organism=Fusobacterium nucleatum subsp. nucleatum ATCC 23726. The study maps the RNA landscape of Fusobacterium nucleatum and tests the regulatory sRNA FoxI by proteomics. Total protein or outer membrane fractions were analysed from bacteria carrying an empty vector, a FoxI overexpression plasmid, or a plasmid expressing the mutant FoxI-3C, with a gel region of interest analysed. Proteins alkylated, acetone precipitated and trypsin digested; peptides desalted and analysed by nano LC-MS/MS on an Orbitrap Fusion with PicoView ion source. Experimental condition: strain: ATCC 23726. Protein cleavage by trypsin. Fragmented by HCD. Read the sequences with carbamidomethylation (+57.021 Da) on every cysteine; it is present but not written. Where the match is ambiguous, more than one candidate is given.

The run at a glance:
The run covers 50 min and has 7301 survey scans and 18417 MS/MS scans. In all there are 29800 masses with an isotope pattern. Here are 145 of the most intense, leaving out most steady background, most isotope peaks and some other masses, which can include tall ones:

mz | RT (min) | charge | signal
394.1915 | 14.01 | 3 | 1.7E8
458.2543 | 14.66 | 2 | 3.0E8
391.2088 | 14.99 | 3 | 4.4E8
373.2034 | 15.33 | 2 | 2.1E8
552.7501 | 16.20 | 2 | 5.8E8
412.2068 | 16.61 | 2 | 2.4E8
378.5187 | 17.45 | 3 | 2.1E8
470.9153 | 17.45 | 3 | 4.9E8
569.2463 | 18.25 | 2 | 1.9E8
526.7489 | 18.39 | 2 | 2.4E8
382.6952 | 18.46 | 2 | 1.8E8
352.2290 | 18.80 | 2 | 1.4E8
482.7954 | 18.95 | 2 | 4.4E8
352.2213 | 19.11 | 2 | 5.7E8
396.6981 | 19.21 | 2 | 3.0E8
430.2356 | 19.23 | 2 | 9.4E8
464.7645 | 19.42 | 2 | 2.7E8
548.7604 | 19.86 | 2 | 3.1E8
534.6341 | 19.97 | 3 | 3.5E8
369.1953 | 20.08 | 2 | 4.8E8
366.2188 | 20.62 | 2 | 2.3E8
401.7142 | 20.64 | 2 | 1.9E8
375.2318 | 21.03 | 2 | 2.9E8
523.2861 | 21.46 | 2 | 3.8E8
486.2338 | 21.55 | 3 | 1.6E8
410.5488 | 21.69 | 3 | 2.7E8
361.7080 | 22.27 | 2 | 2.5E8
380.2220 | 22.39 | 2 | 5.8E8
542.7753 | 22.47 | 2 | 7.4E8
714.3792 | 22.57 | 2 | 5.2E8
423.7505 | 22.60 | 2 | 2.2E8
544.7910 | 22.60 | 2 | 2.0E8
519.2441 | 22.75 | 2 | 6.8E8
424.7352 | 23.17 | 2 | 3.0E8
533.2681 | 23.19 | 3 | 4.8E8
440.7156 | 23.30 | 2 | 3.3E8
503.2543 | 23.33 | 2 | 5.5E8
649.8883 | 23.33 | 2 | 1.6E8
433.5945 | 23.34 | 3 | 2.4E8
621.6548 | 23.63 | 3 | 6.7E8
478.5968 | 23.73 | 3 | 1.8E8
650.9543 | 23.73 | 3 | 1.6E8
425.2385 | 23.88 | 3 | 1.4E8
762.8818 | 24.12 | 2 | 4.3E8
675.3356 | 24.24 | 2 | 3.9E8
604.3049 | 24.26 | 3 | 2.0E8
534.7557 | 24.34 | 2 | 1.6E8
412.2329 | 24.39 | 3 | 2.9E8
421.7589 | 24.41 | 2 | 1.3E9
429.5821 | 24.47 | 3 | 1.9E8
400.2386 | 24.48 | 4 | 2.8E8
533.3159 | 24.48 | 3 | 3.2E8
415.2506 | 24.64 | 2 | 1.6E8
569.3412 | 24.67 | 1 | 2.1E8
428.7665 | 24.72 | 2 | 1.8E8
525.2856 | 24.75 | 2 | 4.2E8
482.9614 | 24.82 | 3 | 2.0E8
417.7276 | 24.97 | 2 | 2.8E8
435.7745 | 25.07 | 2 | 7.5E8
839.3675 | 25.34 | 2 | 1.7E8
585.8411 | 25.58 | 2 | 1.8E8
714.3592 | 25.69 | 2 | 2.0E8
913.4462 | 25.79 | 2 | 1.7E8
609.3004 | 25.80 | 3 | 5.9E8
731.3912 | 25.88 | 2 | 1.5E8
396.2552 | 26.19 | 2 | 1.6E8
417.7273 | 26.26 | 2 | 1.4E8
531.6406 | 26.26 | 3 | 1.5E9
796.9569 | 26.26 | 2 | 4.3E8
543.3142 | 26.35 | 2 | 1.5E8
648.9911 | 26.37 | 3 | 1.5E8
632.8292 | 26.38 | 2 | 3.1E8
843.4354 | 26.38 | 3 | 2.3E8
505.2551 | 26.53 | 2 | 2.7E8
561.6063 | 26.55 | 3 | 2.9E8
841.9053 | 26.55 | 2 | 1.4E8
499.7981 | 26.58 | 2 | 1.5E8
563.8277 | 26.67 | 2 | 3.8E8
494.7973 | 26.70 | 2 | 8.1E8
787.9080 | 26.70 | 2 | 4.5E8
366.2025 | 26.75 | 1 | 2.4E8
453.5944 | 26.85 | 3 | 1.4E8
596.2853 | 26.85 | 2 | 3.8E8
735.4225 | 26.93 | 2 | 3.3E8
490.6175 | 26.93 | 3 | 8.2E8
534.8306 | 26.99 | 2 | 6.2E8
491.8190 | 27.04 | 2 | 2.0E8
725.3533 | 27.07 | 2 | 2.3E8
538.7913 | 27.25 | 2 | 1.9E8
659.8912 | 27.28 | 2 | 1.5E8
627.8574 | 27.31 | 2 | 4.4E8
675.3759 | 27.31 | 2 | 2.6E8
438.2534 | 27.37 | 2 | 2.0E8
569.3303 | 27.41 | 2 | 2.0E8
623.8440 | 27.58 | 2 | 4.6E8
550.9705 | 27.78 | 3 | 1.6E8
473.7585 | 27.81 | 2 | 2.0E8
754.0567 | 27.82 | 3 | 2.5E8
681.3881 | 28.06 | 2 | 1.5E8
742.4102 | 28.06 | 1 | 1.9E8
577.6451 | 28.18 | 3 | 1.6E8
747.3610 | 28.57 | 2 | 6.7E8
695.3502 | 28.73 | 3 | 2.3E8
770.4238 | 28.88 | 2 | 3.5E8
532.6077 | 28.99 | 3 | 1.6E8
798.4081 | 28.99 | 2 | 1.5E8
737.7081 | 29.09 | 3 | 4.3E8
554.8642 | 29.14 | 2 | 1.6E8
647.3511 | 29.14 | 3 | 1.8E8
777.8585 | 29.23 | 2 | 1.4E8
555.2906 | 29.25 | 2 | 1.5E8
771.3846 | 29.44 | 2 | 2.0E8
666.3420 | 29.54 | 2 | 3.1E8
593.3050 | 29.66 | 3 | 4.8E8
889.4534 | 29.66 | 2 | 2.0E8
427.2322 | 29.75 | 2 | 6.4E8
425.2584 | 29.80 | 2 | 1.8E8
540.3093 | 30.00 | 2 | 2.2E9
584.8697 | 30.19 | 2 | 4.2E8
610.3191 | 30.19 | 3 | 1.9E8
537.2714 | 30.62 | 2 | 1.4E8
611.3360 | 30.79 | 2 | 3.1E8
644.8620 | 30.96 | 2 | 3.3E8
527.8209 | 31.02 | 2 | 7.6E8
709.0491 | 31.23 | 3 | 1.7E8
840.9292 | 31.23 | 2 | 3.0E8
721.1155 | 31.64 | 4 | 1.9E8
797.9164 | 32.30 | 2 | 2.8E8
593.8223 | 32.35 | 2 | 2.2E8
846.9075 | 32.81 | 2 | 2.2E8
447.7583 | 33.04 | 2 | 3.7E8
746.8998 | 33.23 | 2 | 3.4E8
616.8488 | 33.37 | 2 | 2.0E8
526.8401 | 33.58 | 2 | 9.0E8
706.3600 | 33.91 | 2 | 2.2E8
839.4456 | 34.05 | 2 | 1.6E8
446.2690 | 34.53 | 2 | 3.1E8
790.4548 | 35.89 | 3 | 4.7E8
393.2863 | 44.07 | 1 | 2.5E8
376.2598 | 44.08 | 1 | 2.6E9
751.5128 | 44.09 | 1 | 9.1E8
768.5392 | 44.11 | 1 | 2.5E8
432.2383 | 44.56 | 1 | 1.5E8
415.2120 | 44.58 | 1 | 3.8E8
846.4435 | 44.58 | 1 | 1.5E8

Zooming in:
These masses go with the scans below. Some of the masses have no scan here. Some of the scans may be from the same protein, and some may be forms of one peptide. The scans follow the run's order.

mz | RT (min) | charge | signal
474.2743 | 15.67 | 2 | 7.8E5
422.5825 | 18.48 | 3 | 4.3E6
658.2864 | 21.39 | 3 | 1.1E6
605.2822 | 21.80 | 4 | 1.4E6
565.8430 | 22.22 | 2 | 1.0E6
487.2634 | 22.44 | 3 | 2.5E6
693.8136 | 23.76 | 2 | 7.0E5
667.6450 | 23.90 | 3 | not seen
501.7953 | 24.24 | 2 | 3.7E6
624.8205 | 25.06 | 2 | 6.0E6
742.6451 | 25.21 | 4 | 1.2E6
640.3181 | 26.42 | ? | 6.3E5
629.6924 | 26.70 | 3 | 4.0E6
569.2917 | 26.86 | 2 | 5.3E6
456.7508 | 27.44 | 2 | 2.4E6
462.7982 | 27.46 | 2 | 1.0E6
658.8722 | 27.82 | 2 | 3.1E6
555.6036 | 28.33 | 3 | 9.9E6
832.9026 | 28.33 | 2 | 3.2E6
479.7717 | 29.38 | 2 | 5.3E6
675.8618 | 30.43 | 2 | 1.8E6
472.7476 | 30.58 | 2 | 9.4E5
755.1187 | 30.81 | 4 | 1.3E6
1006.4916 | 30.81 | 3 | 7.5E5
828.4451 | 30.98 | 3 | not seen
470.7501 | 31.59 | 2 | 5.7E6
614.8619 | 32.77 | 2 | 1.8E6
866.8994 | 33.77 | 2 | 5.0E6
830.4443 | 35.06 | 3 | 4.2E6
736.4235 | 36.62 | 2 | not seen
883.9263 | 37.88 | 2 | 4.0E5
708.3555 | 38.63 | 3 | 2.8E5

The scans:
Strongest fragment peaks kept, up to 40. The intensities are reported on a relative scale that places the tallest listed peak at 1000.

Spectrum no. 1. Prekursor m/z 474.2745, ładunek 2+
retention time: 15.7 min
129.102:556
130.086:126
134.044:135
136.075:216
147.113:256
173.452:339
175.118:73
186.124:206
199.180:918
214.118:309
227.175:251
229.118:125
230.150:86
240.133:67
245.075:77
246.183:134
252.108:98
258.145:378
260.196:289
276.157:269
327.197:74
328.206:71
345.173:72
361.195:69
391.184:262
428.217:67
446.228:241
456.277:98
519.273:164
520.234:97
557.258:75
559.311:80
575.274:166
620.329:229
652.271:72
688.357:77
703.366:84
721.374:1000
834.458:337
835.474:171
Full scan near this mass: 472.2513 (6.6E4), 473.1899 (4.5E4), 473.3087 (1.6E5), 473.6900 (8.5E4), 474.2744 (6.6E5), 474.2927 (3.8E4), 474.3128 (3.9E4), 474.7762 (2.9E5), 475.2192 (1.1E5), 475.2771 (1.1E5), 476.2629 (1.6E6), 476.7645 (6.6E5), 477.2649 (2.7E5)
Possible peptides:
* ILTTKDEK - 99%
Protein: Met-10+ like-protein (HMPREF0397_0168, D5RAD3)
Peaks accounted for: 129.102 is y1-H2O; 130.086 is y1-NH3; 147.113 is y1; 199.180 is a2; 227.175 is b2; 230.150 is internal TK; 245.075 is internal DE; 258.145 is y2-H2O; 276.157 is y2; 361.195 is y6++; 391.184 is y3; 446.228 is internal TTKD; 519.273 is y4; 620.329 is y5; 703.366 is y6-H2O; 721.374 is y6; 834.458 is y7

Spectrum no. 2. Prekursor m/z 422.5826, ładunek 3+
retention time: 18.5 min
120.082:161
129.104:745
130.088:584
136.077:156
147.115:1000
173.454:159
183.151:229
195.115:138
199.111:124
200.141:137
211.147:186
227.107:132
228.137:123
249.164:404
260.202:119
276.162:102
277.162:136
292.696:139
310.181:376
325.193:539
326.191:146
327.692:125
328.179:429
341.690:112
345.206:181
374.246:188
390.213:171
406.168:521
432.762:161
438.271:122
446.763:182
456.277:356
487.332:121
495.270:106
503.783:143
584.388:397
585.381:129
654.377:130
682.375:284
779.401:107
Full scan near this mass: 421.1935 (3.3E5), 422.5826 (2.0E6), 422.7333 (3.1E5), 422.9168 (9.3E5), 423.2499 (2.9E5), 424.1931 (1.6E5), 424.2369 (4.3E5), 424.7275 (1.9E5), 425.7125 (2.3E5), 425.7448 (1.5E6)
Possible peptides:
* GNRKPEPLNIK - 99%
Protein: YARHG domain-containing protein (HMPREF0397_1238, D5RDF3)
Peaks accounted for: 129.104 is y1-H2O; 130.088 is y1-NH3; 147.115 is y1; 183.151 is internal PL-CO; 199.111 is internal PE-CO; 200.141 is internal LN-CO; 211.147 is internal PL; 227.107 is internal PE; 228.137 is internal LN; 260.202 is y2; 277.162 is b5++; 292.696 is y5++; 325.193 is internal PLN; 328.179 is b3; 341.690 is b6++; 374.246 is y3; 390.213 is b7++; 438.271 is b4-H2O; 446.763 is b8++; 456.277 is b4; 487.332 is y4; 495.270 is b9-NH3++; 503.783 is b9++; 584.388 is y5; 654.377 is a6; 682.375 is b6

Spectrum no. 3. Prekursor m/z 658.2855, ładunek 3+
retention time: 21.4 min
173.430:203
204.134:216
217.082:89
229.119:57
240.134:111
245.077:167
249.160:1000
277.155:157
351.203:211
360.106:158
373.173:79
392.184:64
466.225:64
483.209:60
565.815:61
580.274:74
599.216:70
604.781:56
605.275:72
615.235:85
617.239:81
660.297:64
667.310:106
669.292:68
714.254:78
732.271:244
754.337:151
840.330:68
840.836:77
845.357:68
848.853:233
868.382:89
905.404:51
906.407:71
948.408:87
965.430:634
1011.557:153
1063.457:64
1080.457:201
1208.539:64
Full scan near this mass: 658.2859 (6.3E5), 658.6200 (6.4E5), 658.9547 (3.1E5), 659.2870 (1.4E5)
Possible peptides:
* YLDEDEKDPNSSNDFGK - 99%
Protein: Glucose-1-phosphate adenylyltransferase (glgC, Q8RF63)
Peaks accounted for: 204.134 is y2; 217.082 is internal DE-CO; 229.119 is internal LD; 245.077 is internal DE; 249.160 is a2; 277.155 is b2; 351.203 is y3; 360.106 is internal DED; 373.173 is internal DEK; 392.184 is b3; 466.225 is y4; 580.274 is y5; 604.781 is y11++; 615.235 is internal PNSSND; 660.297 is y12-H2O++; 667.310 is y6; 669.292 is y12++; 754.337 is y7; 840.330 is y15-NH3++; 840.836 is y15-NH3++ isotope; 848.853 is y15++; 868.382 is y8; 905.404 is y16++; 948.408 is y9-NH3; 965.430 is y9; 1080.457 is y10; 1208.539 is y11

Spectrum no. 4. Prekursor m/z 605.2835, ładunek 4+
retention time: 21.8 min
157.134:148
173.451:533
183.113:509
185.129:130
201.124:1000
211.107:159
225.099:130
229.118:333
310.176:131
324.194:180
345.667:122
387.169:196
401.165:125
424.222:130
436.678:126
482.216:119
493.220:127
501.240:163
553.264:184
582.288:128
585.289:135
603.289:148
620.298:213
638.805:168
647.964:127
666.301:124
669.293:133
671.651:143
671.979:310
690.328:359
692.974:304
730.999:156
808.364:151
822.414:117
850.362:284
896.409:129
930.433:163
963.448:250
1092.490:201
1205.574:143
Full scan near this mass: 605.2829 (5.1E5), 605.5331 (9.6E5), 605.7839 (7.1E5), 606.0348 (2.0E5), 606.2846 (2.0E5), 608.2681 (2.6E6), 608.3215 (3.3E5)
Possible peptides:
* EVIAM[+15.9949]DKDSHALELCHENYK - 99%
Protein: Met-10+ like-protein (HMPREF0397_0168, D5RAD3)
Peaks accounted for: 157.134 is internal IA-CO; 185.129 is internal IA; 201.124 is a2; 211.107 is b2-H2O; 225.099 is internal SH; 229.118 is b2; 310.176 is y2; 324.194 is b3-H2O; 345.667 is y5++; 424.222 is y3; 482.216 is y7++; 553.264 is y4; 603.289 is y9++; 620.298 is y15+++; 638.805 is y10++; 669.293 is y16+++; 690.328 is y5; 692.974 is y17+++; 808.364 is y13++; 850.362 is y6; 963.448 is y7; 1092.490 is y8; 1205.574 is y9

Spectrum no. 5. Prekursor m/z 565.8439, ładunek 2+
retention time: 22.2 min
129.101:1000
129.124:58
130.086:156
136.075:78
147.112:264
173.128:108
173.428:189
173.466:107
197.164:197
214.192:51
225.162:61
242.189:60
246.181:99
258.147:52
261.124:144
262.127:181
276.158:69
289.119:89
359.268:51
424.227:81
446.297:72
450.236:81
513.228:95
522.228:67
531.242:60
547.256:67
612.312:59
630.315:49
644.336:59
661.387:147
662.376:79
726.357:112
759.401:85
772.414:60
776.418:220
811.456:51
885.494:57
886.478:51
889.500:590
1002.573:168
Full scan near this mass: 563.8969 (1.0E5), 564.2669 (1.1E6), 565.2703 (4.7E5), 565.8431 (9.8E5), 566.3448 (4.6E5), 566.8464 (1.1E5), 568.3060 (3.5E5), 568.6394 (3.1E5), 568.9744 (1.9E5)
Possible peptides:
* KIIDSQSLVK - 99%
Protein: Glucose-1-phosphate adenylyltransferase (glgC, Q8RF63)
Peaks accounted for: 129.101 is y1-H2O; 130.086 is y1-NH3; 147.112 is y1; 214.192 is a2; 225.162 is b2-NH3; 242.189 is b2; 246.181 is y2; 359.268 is y3; 446.297 is y4; 661.387 is y6; 759.401 is y7-NH3; 772.414 is b7; 776.418 is y7; 885.494 is b8; 889.500 is y8; 1002.573 is y9

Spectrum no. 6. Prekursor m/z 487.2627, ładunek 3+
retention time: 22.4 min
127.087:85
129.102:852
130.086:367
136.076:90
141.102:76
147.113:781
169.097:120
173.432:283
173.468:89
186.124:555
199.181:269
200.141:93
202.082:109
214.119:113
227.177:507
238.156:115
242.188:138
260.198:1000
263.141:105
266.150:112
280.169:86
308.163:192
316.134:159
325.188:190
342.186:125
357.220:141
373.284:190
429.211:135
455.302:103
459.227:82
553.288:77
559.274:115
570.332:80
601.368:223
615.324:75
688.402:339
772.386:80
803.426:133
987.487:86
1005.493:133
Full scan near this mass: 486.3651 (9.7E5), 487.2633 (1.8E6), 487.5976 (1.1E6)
Possible peptides:
* NVKIDSDSNNIIK - 99%
Protein: YARHG domain-containing protein (HMPREF0397_1238, D5RDF3)
Peaks accounted for: 129.102 is y1-H2O; 130.086 is y1-NH3; 147.113 is y1; 186.124 is a2; 199.181 is internal II-CO; 202.082 is internal SN; 214.119 is b2; 227.177 is internal II; 242.188 is y2-H2O; 260.198 is y2; 325.188 is b3-NH3; 373.284 is y3; 429.211 is internal SNNI; 455.302 is b4; 553.288 is b5-NH3; 570.332 is b5; 601.368 is y5; 615.324 is y11-NH3++; 688.402 is y6; 772.386 is b7; 803.426 is y7; 987.487 is y9-H2O; 1005.493 is y9

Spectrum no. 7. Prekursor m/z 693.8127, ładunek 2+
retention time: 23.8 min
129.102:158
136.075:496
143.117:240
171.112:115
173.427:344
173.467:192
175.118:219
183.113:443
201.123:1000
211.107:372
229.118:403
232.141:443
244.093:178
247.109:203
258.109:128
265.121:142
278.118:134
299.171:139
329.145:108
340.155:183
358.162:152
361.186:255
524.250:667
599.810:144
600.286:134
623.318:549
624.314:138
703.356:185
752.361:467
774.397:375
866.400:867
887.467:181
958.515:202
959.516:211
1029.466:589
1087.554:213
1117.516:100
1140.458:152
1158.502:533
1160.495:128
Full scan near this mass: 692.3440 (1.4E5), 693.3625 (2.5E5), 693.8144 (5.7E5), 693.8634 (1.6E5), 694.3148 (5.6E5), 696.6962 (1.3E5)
Possible peptides:
* EVEYNEVYEGR - 99%
Protein: Polyribonucleotide nucleotidyltransferase (pnp, Q8RIA1)
Peaks accounted for: 136.075 is immonium Y; 175.118 is y1; 201.123 is a2; 211.107 is b2-H2O; 229.118 is b2; 232.141 is y2; 244.093 is internal NE; 340.155 is b3-H2O; 358.162 is b3; 361.186 is y3; 524.250 is y4; 623.318 is y5; 752.361 is y6; 866.400 is y7; 1029.466 is y8; 1158.502 is y9

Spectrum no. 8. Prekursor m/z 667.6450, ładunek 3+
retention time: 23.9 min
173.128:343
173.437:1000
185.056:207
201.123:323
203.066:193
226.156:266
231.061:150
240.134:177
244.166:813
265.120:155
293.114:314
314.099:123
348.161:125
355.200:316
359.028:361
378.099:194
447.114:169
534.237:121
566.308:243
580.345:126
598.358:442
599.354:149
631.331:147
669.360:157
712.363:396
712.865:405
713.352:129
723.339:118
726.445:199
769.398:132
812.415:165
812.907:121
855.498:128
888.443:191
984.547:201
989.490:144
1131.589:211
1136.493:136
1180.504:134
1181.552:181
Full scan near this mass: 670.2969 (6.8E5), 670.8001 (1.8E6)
Possible peptides:
* DDM[+15.9949]SIYEFEEKPKEPK - 99%
Protein: Glucose-1-phosphate adenylyltransferase (glgC, Q8RF63)
Peaks accounted for: 173.128 is internal SI-CO; 201.123 is internal SI; 203.066 is a2; 226.156 is y2-H2O; 231.061 is b2; 244.166 is y2; 265.120 is internal YE-CO; 293.114 is internal YE; 314.099 is b3-CH4SO; 348.161 is internal M[+15.9949]SI; 355.200 is y3-H2O; 378.099 is b3; 447.114 is b4-H2O; 566.308 is y9++; 580.345 is y5-H2O; 598.358 is y5; 712.363 is y11++; 712.865 is y11++ isotope; 726.445 is y6; 812.415 is y13++; 855.498 is y7; 984.547 is y8; 1131.589 is y9

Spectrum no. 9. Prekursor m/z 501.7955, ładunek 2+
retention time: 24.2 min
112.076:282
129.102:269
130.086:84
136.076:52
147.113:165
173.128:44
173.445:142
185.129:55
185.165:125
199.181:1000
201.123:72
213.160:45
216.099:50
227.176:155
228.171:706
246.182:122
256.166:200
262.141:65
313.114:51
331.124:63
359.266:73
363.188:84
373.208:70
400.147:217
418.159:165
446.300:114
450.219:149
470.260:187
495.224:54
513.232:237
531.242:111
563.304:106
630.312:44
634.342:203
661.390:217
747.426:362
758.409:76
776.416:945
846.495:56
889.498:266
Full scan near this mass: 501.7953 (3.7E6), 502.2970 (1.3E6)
Compared with scan 5, the neutral mass is about 128.10 Da lighter. Recurring here: that scan's y1, y2, y3, y4, y6, y7 and y8.
Possible peptides:
* IIDSQSLVK - 99%
Protein: Glucose-1-phosphate adenylyltransferase (glgC, Q8RF63)
Peaks accounted for: 129.102 is y1-H2O; 130.086 is y1-NH3; 147.113 is y1; 173.128 is internal SL-CO; 185.165 is internal LV-CO; 199.181 is a2; 201.123 is internal SL; 213.160 is internal LV; 216.099 is internal SQ; 227.176 is b2; 228.171 is y2-H2O; 246.182 is y2; 313.114 is internal DSQ-H2O; 331.124 is internal DSQ; 359.266 is y3; 418.159 is internal DSQS; 446.300 is y4; 661.390 is y6; 758.409 is y7-H2O; 776.416 is y7; 889.498 is y8

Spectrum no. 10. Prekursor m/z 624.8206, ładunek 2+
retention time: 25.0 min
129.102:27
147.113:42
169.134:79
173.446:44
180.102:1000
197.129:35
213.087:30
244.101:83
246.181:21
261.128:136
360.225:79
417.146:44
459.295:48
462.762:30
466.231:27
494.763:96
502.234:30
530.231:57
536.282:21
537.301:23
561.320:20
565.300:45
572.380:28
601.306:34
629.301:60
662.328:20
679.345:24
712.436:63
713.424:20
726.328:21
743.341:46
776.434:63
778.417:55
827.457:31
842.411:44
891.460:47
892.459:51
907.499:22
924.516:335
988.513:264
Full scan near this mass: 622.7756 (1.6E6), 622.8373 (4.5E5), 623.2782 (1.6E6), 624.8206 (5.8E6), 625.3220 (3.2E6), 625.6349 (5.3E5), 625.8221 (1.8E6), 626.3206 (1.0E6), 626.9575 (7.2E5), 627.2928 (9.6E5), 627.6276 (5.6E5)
Possible peptides:
* LM[+15.9949]PDGM[+15.9949]LVNVK - 99%
Protein: YARHG domain-containing protein (HMPREF0397_1238, D5RDF3)
Peaks accounted for: 129.102 is y1-H2O; 147.113 is y1; 197.129 is b2-CH4SO; 246.181 is y2; 261.128 is b2; 360.225 is y3; 417.146 is internal M[+15.9949]PDG; 459.295 is y4; 462.762 is y9-CH4SO++; 466.231 is b5-CH4SO; 494.763 is y9++; 502.234 is a5; 530.231 is b5; 572.380 is y5; 629.301 is internal PDGM[+15.9949]LV; 712.436 is y7-CH4SO; 776.434 is y7; 891.460 is y8; 892.459 is y8 isotope; 924.516 is y9-CH4SO; 988.513 is y9

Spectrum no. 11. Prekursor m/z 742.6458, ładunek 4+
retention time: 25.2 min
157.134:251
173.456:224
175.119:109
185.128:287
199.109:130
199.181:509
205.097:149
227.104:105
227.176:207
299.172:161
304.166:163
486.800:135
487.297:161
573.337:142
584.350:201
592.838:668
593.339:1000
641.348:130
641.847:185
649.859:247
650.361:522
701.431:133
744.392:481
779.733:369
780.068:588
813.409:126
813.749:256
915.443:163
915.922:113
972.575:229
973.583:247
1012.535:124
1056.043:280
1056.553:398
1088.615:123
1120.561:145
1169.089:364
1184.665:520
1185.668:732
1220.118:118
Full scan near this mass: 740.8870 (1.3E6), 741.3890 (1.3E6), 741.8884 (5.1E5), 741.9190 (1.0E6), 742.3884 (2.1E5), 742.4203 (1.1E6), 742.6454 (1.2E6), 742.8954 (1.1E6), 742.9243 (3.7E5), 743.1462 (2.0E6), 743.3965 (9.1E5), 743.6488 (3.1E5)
Possible peptides:
* IIGFVTPESGSGGEGEGKGNRKPEPLNIK - 60%
Protein: YARHG domain-containing protein (HMPREF0397_1238, D5RDF3), if the peptide is right
Peaks accounted for: 199.181 is a2; 227.176 is b2; 779.733 is y23+++; 780.068 is y23+++ isotope; 813.409 is y24+++; 813.749 is y24+++ isotope; 1012.535 is y20++; 1056.043 is y21++; 1056.553 is y21++ isotope; 1120.561 is y22++; 1169.089 is y23++

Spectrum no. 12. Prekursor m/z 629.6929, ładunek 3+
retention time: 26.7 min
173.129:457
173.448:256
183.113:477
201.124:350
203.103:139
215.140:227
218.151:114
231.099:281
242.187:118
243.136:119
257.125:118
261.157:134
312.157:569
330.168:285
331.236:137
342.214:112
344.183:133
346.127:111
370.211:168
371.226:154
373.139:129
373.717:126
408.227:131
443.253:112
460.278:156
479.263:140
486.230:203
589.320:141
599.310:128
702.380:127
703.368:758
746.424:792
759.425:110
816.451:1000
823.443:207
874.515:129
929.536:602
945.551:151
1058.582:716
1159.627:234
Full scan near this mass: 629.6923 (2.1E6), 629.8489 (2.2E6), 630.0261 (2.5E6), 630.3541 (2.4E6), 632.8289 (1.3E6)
Possible peptides:
* LKELTEDLAKPAVAFGGK - 50%
* LKELTEDIAKPAVAFGGK - 50%
These differ only by I and L, which have the same mass.
Protein: Glucose-1-phosphate adenylyltransferase (glgC, Q8RF63)
Peaks accounted for under the best match: 242.187 is b2; 261.157 is y3; 344.183 is internal ELT; 346.127 is internal TED; 371.226 is b3; 373.717 is y8++; 408.227 is y4; 479.263 is y5; 702.380 is y14++; 746.424 is y8; 823.443 is y16++; 874.515 is y9; 945.551 is y10
Looks chimeric with: VTEIINEELAK [z=2] - 201.124 is b2; 218.151 is y2; 330.168 is b3; 331.236 is y3; 443.253 is b4; 460.278 is y4; 589.320 is y5; 703.368 is y6; 816.451 is y7; 929.536 is y8; 1058.582 is y9; 1159.627 is y10

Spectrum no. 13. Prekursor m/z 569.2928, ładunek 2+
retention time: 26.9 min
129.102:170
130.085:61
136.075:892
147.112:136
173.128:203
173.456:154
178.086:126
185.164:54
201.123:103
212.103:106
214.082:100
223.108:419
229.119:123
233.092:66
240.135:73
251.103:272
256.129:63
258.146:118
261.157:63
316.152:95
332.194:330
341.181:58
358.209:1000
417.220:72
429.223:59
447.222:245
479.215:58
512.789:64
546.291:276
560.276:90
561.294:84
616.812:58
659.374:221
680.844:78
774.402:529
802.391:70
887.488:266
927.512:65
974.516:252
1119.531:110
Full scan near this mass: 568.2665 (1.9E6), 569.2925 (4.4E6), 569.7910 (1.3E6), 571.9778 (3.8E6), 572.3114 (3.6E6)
Possible peptides:
* YSIDIVDGQK - 99%
Protein: Met-10+ like-protein (HMPREF0397_0168, D5RAD3)
Peaks accounted for: 129.102 is y1-H2O; 130.085 is y1-NH3; 136.075 is immonium Y; 147.112 is y1; 173.128 is internal SI-CO; 201.123 is internal SI; 223.108 is a2; 229.119 is internal ID; 233.092 is b2-H2O; 251.103 is b2; 258.146 is y2-NH3; 316.152 is internal SID; 332.194 is y3; 447.222 is y4; 479.215 is b4; 546.291 is y5; 659.374 is y6; 774.402 is y7; 887.488 is y8; 974.516 is y9

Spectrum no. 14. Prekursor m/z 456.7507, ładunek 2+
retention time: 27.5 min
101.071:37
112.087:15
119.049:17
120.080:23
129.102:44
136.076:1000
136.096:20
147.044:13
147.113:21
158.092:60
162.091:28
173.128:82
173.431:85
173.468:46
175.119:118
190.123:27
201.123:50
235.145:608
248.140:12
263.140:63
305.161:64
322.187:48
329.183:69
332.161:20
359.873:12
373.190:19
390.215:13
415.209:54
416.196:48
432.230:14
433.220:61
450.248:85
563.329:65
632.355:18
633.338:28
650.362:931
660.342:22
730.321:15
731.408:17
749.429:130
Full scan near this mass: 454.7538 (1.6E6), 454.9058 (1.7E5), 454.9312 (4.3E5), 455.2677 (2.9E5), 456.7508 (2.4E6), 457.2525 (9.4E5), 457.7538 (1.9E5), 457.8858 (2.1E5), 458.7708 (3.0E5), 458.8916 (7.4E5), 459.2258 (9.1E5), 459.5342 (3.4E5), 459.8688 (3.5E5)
Possible peptides:
* YVSIQFR - 99%
Protein: Met-10+ like-protein (HMPREF0397_0168, D5RAD3)
Peaks accounted for: 101.071 is immonium Q; 112.087 is immonium R-NH3; 120.080 is immonium F; 136.076 is immonium Y; 158.092 is y1-NH3; 173.128 is internal SI-CO; 175.119 is y1; 201.123 is internal SI; 235.145 is a2; 263.140 is b2; 305.161 is y2-NH3; 322.187 is y2; 329.183 is internal SIQ; 332.161 is b3-H2O; 433.220 is y3-NH3; 450.248 is y3; 563.329 is y4; 632.355 is y5-H2O; 633.338 is y5-NH3; 650.362 is y5; 749.429 is y6

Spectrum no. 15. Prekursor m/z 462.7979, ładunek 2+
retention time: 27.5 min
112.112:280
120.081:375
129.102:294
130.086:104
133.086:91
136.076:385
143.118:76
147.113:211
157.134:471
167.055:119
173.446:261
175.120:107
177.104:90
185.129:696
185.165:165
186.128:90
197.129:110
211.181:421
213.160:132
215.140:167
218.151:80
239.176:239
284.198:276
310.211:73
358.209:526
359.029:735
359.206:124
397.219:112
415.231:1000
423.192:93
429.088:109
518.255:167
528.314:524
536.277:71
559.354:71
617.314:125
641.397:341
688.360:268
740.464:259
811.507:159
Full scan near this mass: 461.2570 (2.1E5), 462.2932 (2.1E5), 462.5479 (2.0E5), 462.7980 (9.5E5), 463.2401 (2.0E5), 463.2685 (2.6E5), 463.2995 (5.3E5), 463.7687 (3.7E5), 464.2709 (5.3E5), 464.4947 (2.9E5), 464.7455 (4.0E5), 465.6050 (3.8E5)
Possible peptides:
* IAVLIGPGGK - 99%
Protein: a variant or close relative of Polyribonucleotide nucleotidyltransferase (pnp, Q8RIA1)
Peaks accounted for: 129.102 is y1-H2O; 130.086 is y1-NH3; 147.113 is y1; 157.134 is a2; 185.129 is b2; 185.165 is internal VL-CO; 213.160 is internal VL; 284.198 is b3; 358.209 is y4; 415.231 is y5; 528.314 is y6; 641.397 is y7; 740.464 is y8; 811.507 is y9

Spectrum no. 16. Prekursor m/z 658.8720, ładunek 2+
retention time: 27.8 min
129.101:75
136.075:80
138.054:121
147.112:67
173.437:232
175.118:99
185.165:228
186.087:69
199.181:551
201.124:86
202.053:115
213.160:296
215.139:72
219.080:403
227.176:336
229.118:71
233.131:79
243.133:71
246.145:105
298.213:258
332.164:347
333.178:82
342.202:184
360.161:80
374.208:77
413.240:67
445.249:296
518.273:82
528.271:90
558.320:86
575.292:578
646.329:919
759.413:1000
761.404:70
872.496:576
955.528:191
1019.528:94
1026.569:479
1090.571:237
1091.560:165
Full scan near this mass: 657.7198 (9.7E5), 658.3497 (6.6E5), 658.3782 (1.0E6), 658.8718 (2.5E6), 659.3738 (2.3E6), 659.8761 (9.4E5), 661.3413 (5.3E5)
Possible peptides:
* IIAM[+15.9949]ILAGGQGTR - 99%
Protein: Glucose-1-phosphate adenylyltransferase (glgC, Q8RF63)
Peaks accounted for: 175.118 is y1; 186.087 is internal GQ; 199.181 is a2; 219.080 is internal AM[+15.9949]; 227.176 is b2; 298.213 is b3; 332.164 is internal IAM[+15.9949]; 374.208 is internal M[+15.9949]IL; 445.249 is b4; 518.273 is y5; 575.292 is y6; 646.329 is y7; 759.413 is y8; 872.496 is y9; 955.528 is y10-CH4SO; 1019.528 is y10; 1026.569 is y11-CH4SO; 1090.571 is y11

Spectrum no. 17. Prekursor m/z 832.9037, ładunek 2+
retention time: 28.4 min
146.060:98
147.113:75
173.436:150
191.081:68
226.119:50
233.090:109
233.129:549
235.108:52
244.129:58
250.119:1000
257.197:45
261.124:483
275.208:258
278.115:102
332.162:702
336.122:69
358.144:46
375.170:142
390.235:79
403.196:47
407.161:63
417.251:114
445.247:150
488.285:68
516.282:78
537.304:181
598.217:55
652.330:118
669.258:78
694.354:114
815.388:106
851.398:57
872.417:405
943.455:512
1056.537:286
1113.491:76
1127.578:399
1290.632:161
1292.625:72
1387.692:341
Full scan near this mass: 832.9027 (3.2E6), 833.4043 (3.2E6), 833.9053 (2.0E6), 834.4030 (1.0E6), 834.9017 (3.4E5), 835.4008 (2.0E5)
Possible peptides:
* NYPYALAGYDFDKK - 99%
Protein: YARHG domain-containing protein (HMPREF0397_1238, D5RDF3)
Peaks accounted for: 147.113 is y1; 233.129 is internal YP-CO; 235.108 is internal YA; 244.129 is internal DK; 250.119 is a2; 257.197 is y2-H2O; 261.124 is internal YP; 275.208 is y2; 278.115 is b2; 332.162 is internal PYA; 336.122 is internal GYD; 358.144 is b3-NH3; 375.170 is b3; 390.235 is y3; 445.247 is internal PYAL; 516.282 is internal PYALA; 537.304 is y4; 652.330 is y5; 694.354 is y12++; 815.388 is y6; 872.417 is y7; 943.455 is y8; 1056.537 is y9; 1127.578 is y10; 1290.632 is y11; 1387.692 is y12

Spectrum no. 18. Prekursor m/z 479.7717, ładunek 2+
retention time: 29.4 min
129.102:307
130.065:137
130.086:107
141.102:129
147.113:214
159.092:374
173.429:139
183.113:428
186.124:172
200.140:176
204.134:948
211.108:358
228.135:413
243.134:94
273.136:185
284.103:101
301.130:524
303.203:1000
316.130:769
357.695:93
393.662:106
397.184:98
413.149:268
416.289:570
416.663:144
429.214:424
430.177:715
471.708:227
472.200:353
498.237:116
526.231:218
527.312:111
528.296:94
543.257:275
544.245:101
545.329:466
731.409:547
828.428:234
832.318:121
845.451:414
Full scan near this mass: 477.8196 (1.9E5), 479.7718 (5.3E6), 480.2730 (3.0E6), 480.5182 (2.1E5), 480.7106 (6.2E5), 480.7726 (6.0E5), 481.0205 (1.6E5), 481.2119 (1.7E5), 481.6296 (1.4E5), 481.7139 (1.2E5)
Possible peptides:
* INWEIVGK - 99%
Protein: YARHG domain-containing protein (HMPREF0397_1238, D5RDF3)
Peaks accounted for: 129.102 is y1-H2O; 130.086 is y1-NH3; 147.113 is y1; 159.092 is immonium W; 186.124 is y2-H2O; 200.140 is a2; 204.134 is y2; 211.108 is b2-NH3; 228.135 is b2; 243.134 is internal EI; 273.136 is internal NW-CO; 301.130 is internal NW; 303.203 is y3; 316.130 is internal WE; 357.695 is y6-NH3++; 397.184 is b3-NH3; 416.289 is y4; 429.214 is internal WEI; 526.231 is b4-NH3; 543.257 is b4; 545.329 is y5; 731.409 is y6; 828.428 is y7-NH3; 845.451 is y7

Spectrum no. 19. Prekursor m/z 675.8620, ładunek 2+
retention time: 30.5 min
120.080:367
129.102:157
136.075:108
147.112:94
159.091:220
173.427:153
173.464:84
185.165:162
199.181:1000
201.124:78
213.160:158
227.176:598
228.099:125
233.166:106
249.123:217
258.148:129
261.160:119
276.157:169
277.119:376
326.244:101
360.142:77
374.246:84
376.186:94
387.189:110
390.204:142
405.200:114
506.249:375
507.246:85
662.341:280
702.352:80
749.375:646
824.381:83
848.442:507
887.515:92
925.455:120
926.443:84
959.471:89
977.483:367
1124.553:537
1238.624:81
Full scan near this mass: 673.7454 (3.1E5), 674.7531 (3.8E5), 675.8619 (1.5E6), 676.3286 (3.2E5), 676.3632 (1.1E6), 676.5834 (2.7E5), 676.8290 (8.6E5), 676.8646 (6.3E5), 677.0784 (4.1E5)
Possible peptides:
* ILFEVSGVTEEK - 99%
Protein: Large ribosomal subunit protein uL16 (rplP, Q8RIG2)
Peaks accounted for: 120.080 is immonium F; 129.102 is y1-H2O; 147.112 is y1; 199.181 is a2; 201.124 is internal VT; 227.176 is b2; 233.166 is internal LF-CO; 249.123 is internal FE-CO; 258.148 is y2-H2O; 261.160 is internal LF; 276.157 is y2; 277.119 is internal FE; 360.142 is internal TEE; 374.246 is b3; 376.186 is internal FEV; 387.189 is y3-H2O; 390.204 is internal LFE; 405.200 is y3; 506.249 is y4; 662.341 is y6; 749.375 is y7; 848.442 is y8; 959.471 is y9-H2O; 977.483 is y9; 1124.553 is y10

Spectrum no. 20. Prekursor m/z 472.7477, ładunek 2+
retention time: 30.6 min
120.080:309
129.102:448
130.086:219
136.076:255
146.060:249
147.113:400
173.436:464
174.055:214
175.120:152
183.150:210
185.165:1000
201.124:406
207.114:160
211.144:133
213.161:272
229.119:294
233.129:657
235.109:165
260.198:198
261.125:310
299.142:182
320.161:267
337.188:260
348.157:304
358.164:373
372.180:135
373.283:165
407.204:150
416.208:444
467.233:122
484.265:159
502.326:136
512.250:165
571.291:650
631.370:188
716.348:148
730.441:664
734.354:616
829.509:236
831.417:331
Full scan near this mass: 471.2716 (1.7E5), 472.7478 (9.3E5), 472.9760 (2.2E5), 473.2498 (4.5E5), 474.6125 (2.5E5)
Possible peptides:
* LPYSFW[+3.9949]K - 90%
Protein: YARHG domain-containing protein (HMPREF0397_1238, D5RDF3)
Peaks accounted for: 120.080 is immonium F; 129.102 is y1-H2O; 130.086 is y1-NH3; 136.076 is immonium Y; 147.113 is y1; 183.150 is a2; 211.144 is b2; 320.161 is y2-NH3; 337.188 is y2; 348.157 is internal PYS; 407.204 is y6-H2O++; 416.208 is y6++; 467.233 is y3-NH3; 484.265 is y3; 571.291 is y4; 716.348 is y5-H2O; 734.354 is y5; 831.417 is y6

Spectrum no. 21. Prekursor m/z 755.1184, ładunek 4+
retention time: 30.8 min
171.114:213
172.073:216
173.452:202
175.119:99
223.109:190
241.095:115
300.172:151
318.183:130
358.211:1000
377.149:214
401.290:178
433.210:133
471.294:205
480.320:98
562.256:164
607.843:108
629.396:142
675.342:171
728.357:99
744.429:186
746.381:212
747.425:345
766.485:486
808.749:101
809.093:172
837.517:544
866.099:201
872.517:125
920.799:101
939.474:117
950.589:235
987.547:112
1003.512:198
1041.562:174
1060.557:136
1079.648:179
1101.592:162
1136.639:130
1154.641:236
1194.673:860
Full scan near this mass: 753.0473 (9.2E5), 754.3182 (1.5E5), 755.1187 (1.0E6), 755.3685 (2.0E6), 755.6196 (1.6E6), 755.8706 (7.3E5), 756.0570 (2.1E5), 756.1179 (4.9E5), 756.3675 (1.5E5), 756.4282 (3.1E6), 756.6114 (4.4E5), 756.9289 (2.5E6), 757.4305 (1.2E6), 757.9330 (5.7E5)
Possible peptides:
* GNSYGDTGFIKEYQQDLNDKDLDIIR - 99%
Protein: YARHG domain-containing protein (HMPREF0397_1238, D5RDF3)
Peaks accounted for: 172.073 is b2; 175.119 is y1; 241.095 is b3-H2O; 318.183 is internal GFI; 401.290 is y3; 562.256 is b11-NH3++; 607.843 is y10++; 629.396 is y5; 744.429 is y6; 808.749 is y20+++; 866.099 is y22+++; 872.517 is y7; 939.474 is y15++; 987.547 is y8; 1003.512 is y16++; 1101.592 is y9

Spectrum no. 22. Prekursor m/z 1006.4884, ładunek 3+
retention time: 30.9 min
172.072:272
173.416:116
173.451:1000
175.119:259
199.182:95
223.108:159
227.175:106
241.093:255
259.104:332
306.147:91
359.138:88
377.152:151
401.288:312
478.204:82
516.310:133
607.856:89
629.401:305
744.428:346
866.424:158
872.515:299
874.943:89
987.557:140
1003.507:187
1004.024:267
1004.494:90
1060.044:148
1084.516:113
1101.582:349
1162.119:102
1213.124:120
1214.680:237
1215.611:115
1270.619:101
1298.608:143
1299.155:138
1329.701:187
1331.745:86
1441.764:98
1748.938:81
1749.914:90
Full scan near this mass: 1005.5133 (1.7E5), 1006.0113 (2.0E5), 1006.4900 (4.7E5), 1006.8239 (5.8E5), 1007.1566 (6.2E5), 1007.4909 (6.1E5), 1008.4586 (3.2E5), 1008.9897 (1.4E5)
The same neutral mass as scan 21, at another charge and at about the same time. Recurring here: that scan's y1, y3, y5, y6, y7, y8, y9 and y16++.
Possible peptides:
* GNSYGDTGFIKEYQQDLNDKDLDIIR - 99%
Protein: YARHG domain-containing protein (HMPREF0397_1238, D5RDF3)
Peaks accounted for: 172.072 is b2; 175.119 is y1; 199.182 is internal II-CO; 227.175 is internal II; 241.093 is b3-H2O; 259.104 is b3; 306.147 is internal TGF; 401.288 is y3; 516.310 is y4; 629.401 is y5; 744.428 is y6; 866.424 is y14-NH3++; 872.515 is y7; 874.943 is y14++; 987.557 is y8; 1003.507 is y16++; 1060.044 is y17++; 1101.582 is y9; 1162.119 is y19++; 1214.680 is y10; 1329.701 is y11

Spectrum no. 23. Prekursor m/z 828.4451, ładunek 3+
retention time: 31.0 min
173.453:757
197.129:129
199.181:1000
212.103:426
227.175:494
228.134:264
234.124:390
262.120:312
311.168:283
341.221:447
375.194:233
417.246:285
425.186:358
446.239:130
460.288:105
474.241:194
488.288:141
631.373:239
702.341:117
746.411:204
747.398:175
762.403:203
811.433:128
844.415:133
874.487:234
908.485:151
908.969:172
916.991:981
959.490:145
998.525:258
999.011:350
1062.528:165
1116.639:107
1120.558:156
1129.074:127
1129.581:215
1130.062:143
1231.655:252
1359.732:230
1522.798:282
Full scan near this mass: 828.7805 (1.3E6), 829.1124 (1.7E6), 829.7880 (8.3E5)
Possible peptides:
* ILNFYPNVYKDEIKDTIGNVK - 99%
Protein: Met-10+ like-protein (HMPREF0397_0168, D5RAD3)
Peaks accounted for: 199.181 is a2; 212.103 is internal PN; 227.175 is b2; 228.134 is internal LN; 234.124 is internal NF-CO; 262.120 is internal NF; 341.221 is b3; 417.246 is y4; 460.288 is a4; 488.288 is b4; 631.373 is y6; 746.411 is y7; 811.433 is y14++; 874.487 is y8; 908.485 is y16-NH3++; 916.991 is y16++; 998.525 is y17++; 1116.639 is y10; 1120.558 is y19-NH3++; 1129.074 is y19++; 1129.581 is y19++ isotope; 1231.655 is y11; 1359.732 is y12; 1522.798 is y13

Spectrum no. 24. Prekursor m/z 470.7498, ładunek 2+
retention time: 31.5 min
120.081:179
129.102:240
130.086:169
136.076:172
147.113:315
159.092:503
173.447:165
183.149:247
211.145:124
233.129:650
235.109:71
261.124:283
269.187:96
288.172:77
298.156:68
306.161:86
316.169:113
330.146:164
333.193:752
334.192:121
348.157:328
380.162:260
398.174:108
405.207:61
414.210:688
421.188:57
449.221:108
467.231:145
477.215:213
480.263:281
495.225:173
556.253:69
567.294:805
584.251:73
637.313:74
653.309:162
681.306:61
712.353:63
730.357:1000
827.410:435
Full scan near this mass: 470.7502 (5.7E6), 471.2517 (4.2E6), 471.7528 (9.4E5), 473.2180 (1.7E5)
Against scan 20, the neutral mass is about 4.00 Da lighter. Shared peaks include scan 20's b2 and y1. Shifted by that mass: scan 20's y2 to 333.193, y3 to 480.263, y4 to 567.294, y5 to 730.357, y6 to 827.410.
Possible peptides:
* LPYSFWK - 99%
Protein: YARHG domain-containing protein (HMPREF0397_1238, D5RDF3)
Peaks accounted for: 120.081 is immonium F; 129.102 is y1-H2O; 130.086 is y1-NH3; 136.076 is immonium Y; 147.113 is y1; 159.092 is immonium W; 183.149 is a2; 211.145 is b2; 233.129 is internal PY-CO; 235.109 is internal SF; 261.124 is internal PY; 316.169 is y2-NH3; 330.146 is internal PYS-H2O; 333.193 is y2; 348.157 is internal PYS; 380.162 is internal YSF-H2O; 398.174 is internal YSF; 405.207 is y6-H2O++; 414.210 is y6++; 421.188 is internal SFW; 480.263 is y3; 495.225 is internal PYSF; 567.294 is y4; 584.251 is internal YSFW; 681.306 is internal PYSFW; 712.353 is y5-H2O; 730.357 is y5; 827.410 is y6

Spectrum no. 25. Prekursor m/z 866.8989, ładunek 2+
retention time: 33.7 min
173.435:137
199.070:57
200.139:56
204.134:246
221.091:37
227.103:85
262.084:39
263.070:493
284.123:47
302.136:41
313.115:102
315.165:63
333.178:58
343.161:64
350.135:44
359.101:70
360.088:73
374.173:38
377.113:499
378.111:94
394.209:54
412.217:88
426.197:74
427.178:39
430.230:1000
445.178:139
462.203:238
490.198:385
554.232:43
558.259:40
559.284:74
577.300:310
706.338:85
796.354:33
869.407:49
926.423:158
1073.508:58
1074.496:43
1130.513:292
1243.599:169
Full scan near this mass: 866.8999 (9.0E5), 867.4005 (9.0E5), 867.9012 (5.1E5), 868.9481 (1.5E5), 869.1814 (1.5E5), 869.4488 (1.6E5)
Possible peptides:
* M[+15.9949]DNILGFGYEFPEGK - 99%
Protein: YARHG domain-containing protein (HMPREF0397_1238, D5RDF3)
Peaks accounted for: 199.070 is b2-CH4SO; 204.134 is y2; 221.091 is internal GY; 227.103 is internal PE; 263.070 is b2; 284.123 is internal PEG; 313.115 is b3-CH4SO; 315.165 is y3-H2O; 333.178 is y3; 343.161 is internal DNI; 350.135 is internal GYE; 359.101 is b3-H2O; 360.088 is b3-NH3; 374.173 is internal EFP; 377.113 is b3; 412.217 is y4-H2O; 426.197 is y7-H2O++; 430.230 is y4; 462.203 is a4; 490.198 is b4; 559.284 is y5-H2O; 577.300 is y5; 706.338 is y6; 869.407 is y7; 926.423 is y8; 1073.508 is y9; 1130.513 is y10; 1243.599 is y11

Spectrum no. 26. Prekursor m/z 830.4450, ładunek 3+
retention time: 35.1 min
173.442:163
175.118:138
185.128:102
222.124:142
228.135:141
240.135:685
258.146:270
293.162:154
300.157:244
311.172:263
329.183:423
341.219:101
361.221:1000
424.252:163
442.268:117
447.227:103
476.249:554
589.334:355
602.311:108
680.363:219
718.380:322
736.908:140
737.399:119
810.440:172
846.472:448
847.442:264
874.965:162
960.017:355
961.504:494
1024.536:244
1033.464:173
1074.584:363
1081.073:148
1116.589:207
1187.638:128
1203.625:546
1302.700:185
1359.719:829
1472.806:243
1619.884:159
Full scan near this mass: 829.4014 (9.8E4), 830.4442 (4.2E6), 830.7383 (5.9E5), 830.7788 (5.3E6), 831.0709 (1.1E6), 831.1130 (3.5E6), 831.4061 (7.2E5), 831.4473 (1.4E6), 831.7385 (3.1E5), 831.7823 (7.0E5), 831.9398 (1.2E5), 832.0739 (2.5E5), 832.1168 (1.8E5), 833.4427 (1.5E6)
Possible peptides: no peptide assigned

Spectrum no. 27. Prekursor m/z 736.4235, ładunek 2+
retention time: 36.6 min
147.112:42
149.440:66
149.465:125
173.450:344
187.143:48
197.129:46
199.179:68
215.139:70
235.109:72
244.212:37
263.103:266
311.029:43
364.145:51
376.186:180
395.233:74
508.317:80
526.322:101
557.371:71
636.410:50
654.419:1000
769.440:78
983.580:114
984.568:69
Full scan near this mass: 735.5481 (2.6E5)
Possible peptides:
* FDIITLDPPSLIK - 99%
Protein: Met-10+ like-protein (HMPREF0397_0168, D5RAD3)
Peaks accounted for: 147.112 is y1; 187.143 is internal IT-CO; 197.129 is internal IT-H2O; 215.139 is internal IT; 235.109 is a2; 263.103 is b2; 376.186 is b3; 508.317 is internal PPSLI; 557.371 is y5; 636.410 is y6-H2O; 654.419 is y6; 769.440 is y7; 983.580 is y9

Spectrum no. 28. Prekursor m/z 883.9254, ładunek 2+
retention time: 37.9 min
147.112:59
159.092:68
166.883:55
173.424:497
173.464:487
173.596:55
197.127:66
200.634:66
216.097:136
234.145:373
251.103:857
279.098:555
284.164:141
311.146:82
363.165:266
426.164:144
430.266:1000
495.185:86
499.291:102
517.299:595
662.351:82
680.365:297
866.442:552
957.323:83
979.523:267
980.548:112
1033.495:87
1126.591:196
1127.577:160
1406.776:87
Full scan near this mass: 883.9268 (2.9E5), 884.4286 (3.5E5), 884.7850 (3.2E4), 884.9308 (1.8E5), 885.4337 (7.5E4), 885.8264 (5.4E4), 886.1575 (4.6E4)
Possible peptides:
* DYFSQFIWYSPVSK - 99%
Protein: YARHG domain-containing protein (HMPREF0397_1238, D5RDF3)
Peaks accounted for: 147.112 is y1; 159.092 is immonium W; 197.127 is internal PV; 216.097 is internal SQ; 234.145 is y2; 251.103 is a2; 279.098 is b2; 363.165 is internal FSQ; 426.164 is b3; 430.266 is y4; 495.185 is b4-H2O; 499.291 is y5-H2O; 517.299 is y5; 662.351 is y6-H2O; 680.365 is y6; 866.442 is y7; 979.523 is y8; 1126.591 is y9

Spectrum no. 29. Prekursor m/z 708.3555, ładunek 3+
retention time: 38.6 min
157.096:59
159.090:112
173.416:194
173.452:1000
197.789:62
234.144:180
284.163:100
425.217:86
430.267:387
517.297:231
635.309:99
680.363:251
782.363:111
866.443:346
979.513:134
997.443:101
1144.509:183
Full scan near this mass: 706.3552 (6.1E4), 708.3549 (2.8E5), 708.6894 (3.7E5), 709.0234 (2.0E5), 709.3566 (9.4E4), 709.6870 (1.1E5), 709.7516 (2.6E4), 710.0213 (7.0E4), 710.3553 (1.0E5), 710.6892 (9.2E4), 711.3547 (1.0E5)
Compared with scan 28, the neutral mass is about 356.21 Da heavier. Recurring here: that scan's y2, y4, y5, y6, y7 and y8. Moved by the same mass: scan 28's b2 to 635.309 (b5 here), b3 to 782.363 (b6 here).
Possible peptides:
* DLKDYFSQFIWYSPVSK - 99%
Protein: YARHG domain-containing protein (HMPREF0397_1238, D5RDF3)
Peaks accounted for: 159.090 is immonium W; 234.144 is y2; 425.217 is y7-NH3++; 430.267 is y4; 517.297 is y5; 635.309 is b5; 680.363 is y6; 782.363 is b6; 866.443 is y7; 979.513 is y8; 997.443 is b8; 1144.509 is b9

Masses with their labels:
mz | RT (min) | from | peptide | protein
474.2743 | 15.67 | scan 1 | ILTTKDEK | Met-10+ like-protein (D5RAD3)
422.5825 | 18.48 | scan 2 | GNRKPEPLNIK | YARHG domain-containing protein (D5RDF3)
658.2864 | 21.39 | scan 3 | YLDEDEKDPNSSNDFGK | glgC
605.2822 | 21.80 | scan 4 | EVIAM[+15.9949]DKDSHALELCHENYK | Met-10+ like-protein (D5RAD3)
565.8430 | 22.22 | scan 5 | KIIDSQSLVK | glgC
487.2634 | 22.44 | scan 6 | NVKIDSDSNNIIK | YARHG domain-containing protein (D5RDF3)
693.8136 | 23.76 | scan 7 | EVEYNEVYEGR | pnp
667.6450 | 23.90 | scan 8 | DDM[+15.9949]SIYEFEEKPKEPK | glgC
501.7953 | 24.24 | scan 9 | IIDSQSLVK | glgC
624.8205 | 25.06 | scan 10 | LM[+15.9949]PDGM[+15.9949]LVNVK | YARHG domain-containing protein (D5RDF3)
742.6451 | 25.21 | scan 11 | IIGFVTPESGSGGEGEGKGNRKPEPLNIK (uncertain) | YARHG domain-containing protein (D5RDF3), if the peptide is right
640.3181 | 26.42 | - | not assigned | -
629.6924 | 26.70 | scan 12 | LKELTEDLAKPAVAFGGK (I or L uncertain) | glgC
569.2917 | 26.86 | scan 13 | YSIDIVDGQK | Met-10+ like-protein (D5RAD3)
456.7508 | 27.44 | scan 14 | YVSIQFR | Met-10+ like-protein (D5RAD3)
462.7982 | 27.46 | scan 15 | IAVLIGPGGK | a variant or close relative of pnp
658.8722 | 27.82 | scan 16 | IIAM[+15.9949]ILAGGQGTR | glgC
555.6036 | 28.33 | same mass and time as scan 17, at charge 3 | NYPYALAGYDFDKK | YARHG domain-containing protein (D5RDF3)
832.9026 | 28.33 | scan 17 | NYPYALAGYDFDKK | YARHG domain-containing protein (D5RDF3)
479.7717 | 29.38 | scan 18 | INWEIVGK | YARHG domain-containing protein (D5RDF3)
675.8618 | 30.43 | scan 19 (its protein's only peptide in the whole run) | ILFEVSGVTEEK | rplP (rests on one peptide)
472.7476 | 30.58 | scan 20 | LPYSFW[+3.9949]K | YARHG domain-containing protein (D5RDF3)
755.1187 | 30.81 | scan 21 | GNSYGDTGFIKEYQQDLNDKDLDIIR | YARHG domain-containing protein (D5RDF3)
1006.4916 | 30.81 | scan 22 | GNSYGDTGFIKEYQQDLNDKDLDIIR | YARHG domain-containing protein (D5RDF3)
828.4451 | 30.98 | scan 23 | ILNFYPNVYKDEIKDTIGNVK | Met-10+ like-protein (D5RAD3)
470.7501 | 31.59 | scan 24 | LPYSFWK | YARHG domain-containing protein (D5RDF3)
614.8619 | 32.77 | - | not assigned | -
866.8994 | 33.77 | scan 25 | M[+15.9949]DNILGFGYEFPEGK | YARHG domain-containing protein (D5RDF3)
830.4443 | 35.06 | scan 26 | not assigned | -
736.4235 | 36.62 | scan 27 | FDIITLDPPSLIK | Met-10+ like-protein (D5RAD3)
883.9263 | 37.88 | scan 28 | DYFSQFIWYSPVSK | YARHG domain-containing protein (D5RDF3)
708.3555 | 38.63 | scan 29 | DLKDYFSQFIWYSPVSK | YARHG domain-containing protein (D5RDF3)

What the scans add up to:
- Scans 1, 4, 13, 14, 23 and 27: 6 peptides of Met-10+ like-protein (HMPREF0397_0168, D5RAD3). These scans cover residues 14-34, 64-71, 119-125, 187-196, 241-260 and 289-301 of its 393 residues.
- Scans 2, 6, 10, 17, 18, 20, 21, 22, 24, 25, 28 and 29: 10 peptides of YARHG domain-containing protein (HMPREF0397_1238, D5RDF3). These scans cover residues 55-65, 95-105, 213-219, 224-231, 284-298 and 315-384 of its 395 residues. Scan 11 may belong here too.
- Scans 3, 5, 8, 9, 12 and 16: 6 peptides of Glucose-1-phosphate adenylyltransferase (glgC, Q8RF63). These scans cover residues 8-38, 174-189, 208-224 and 375-384 of its 384 residues.
- Scans 7 and 15: 2 peptides of Polyribonucleotide nucleotidyltransferase (pnp, Q8RIA1) or of its close relatives.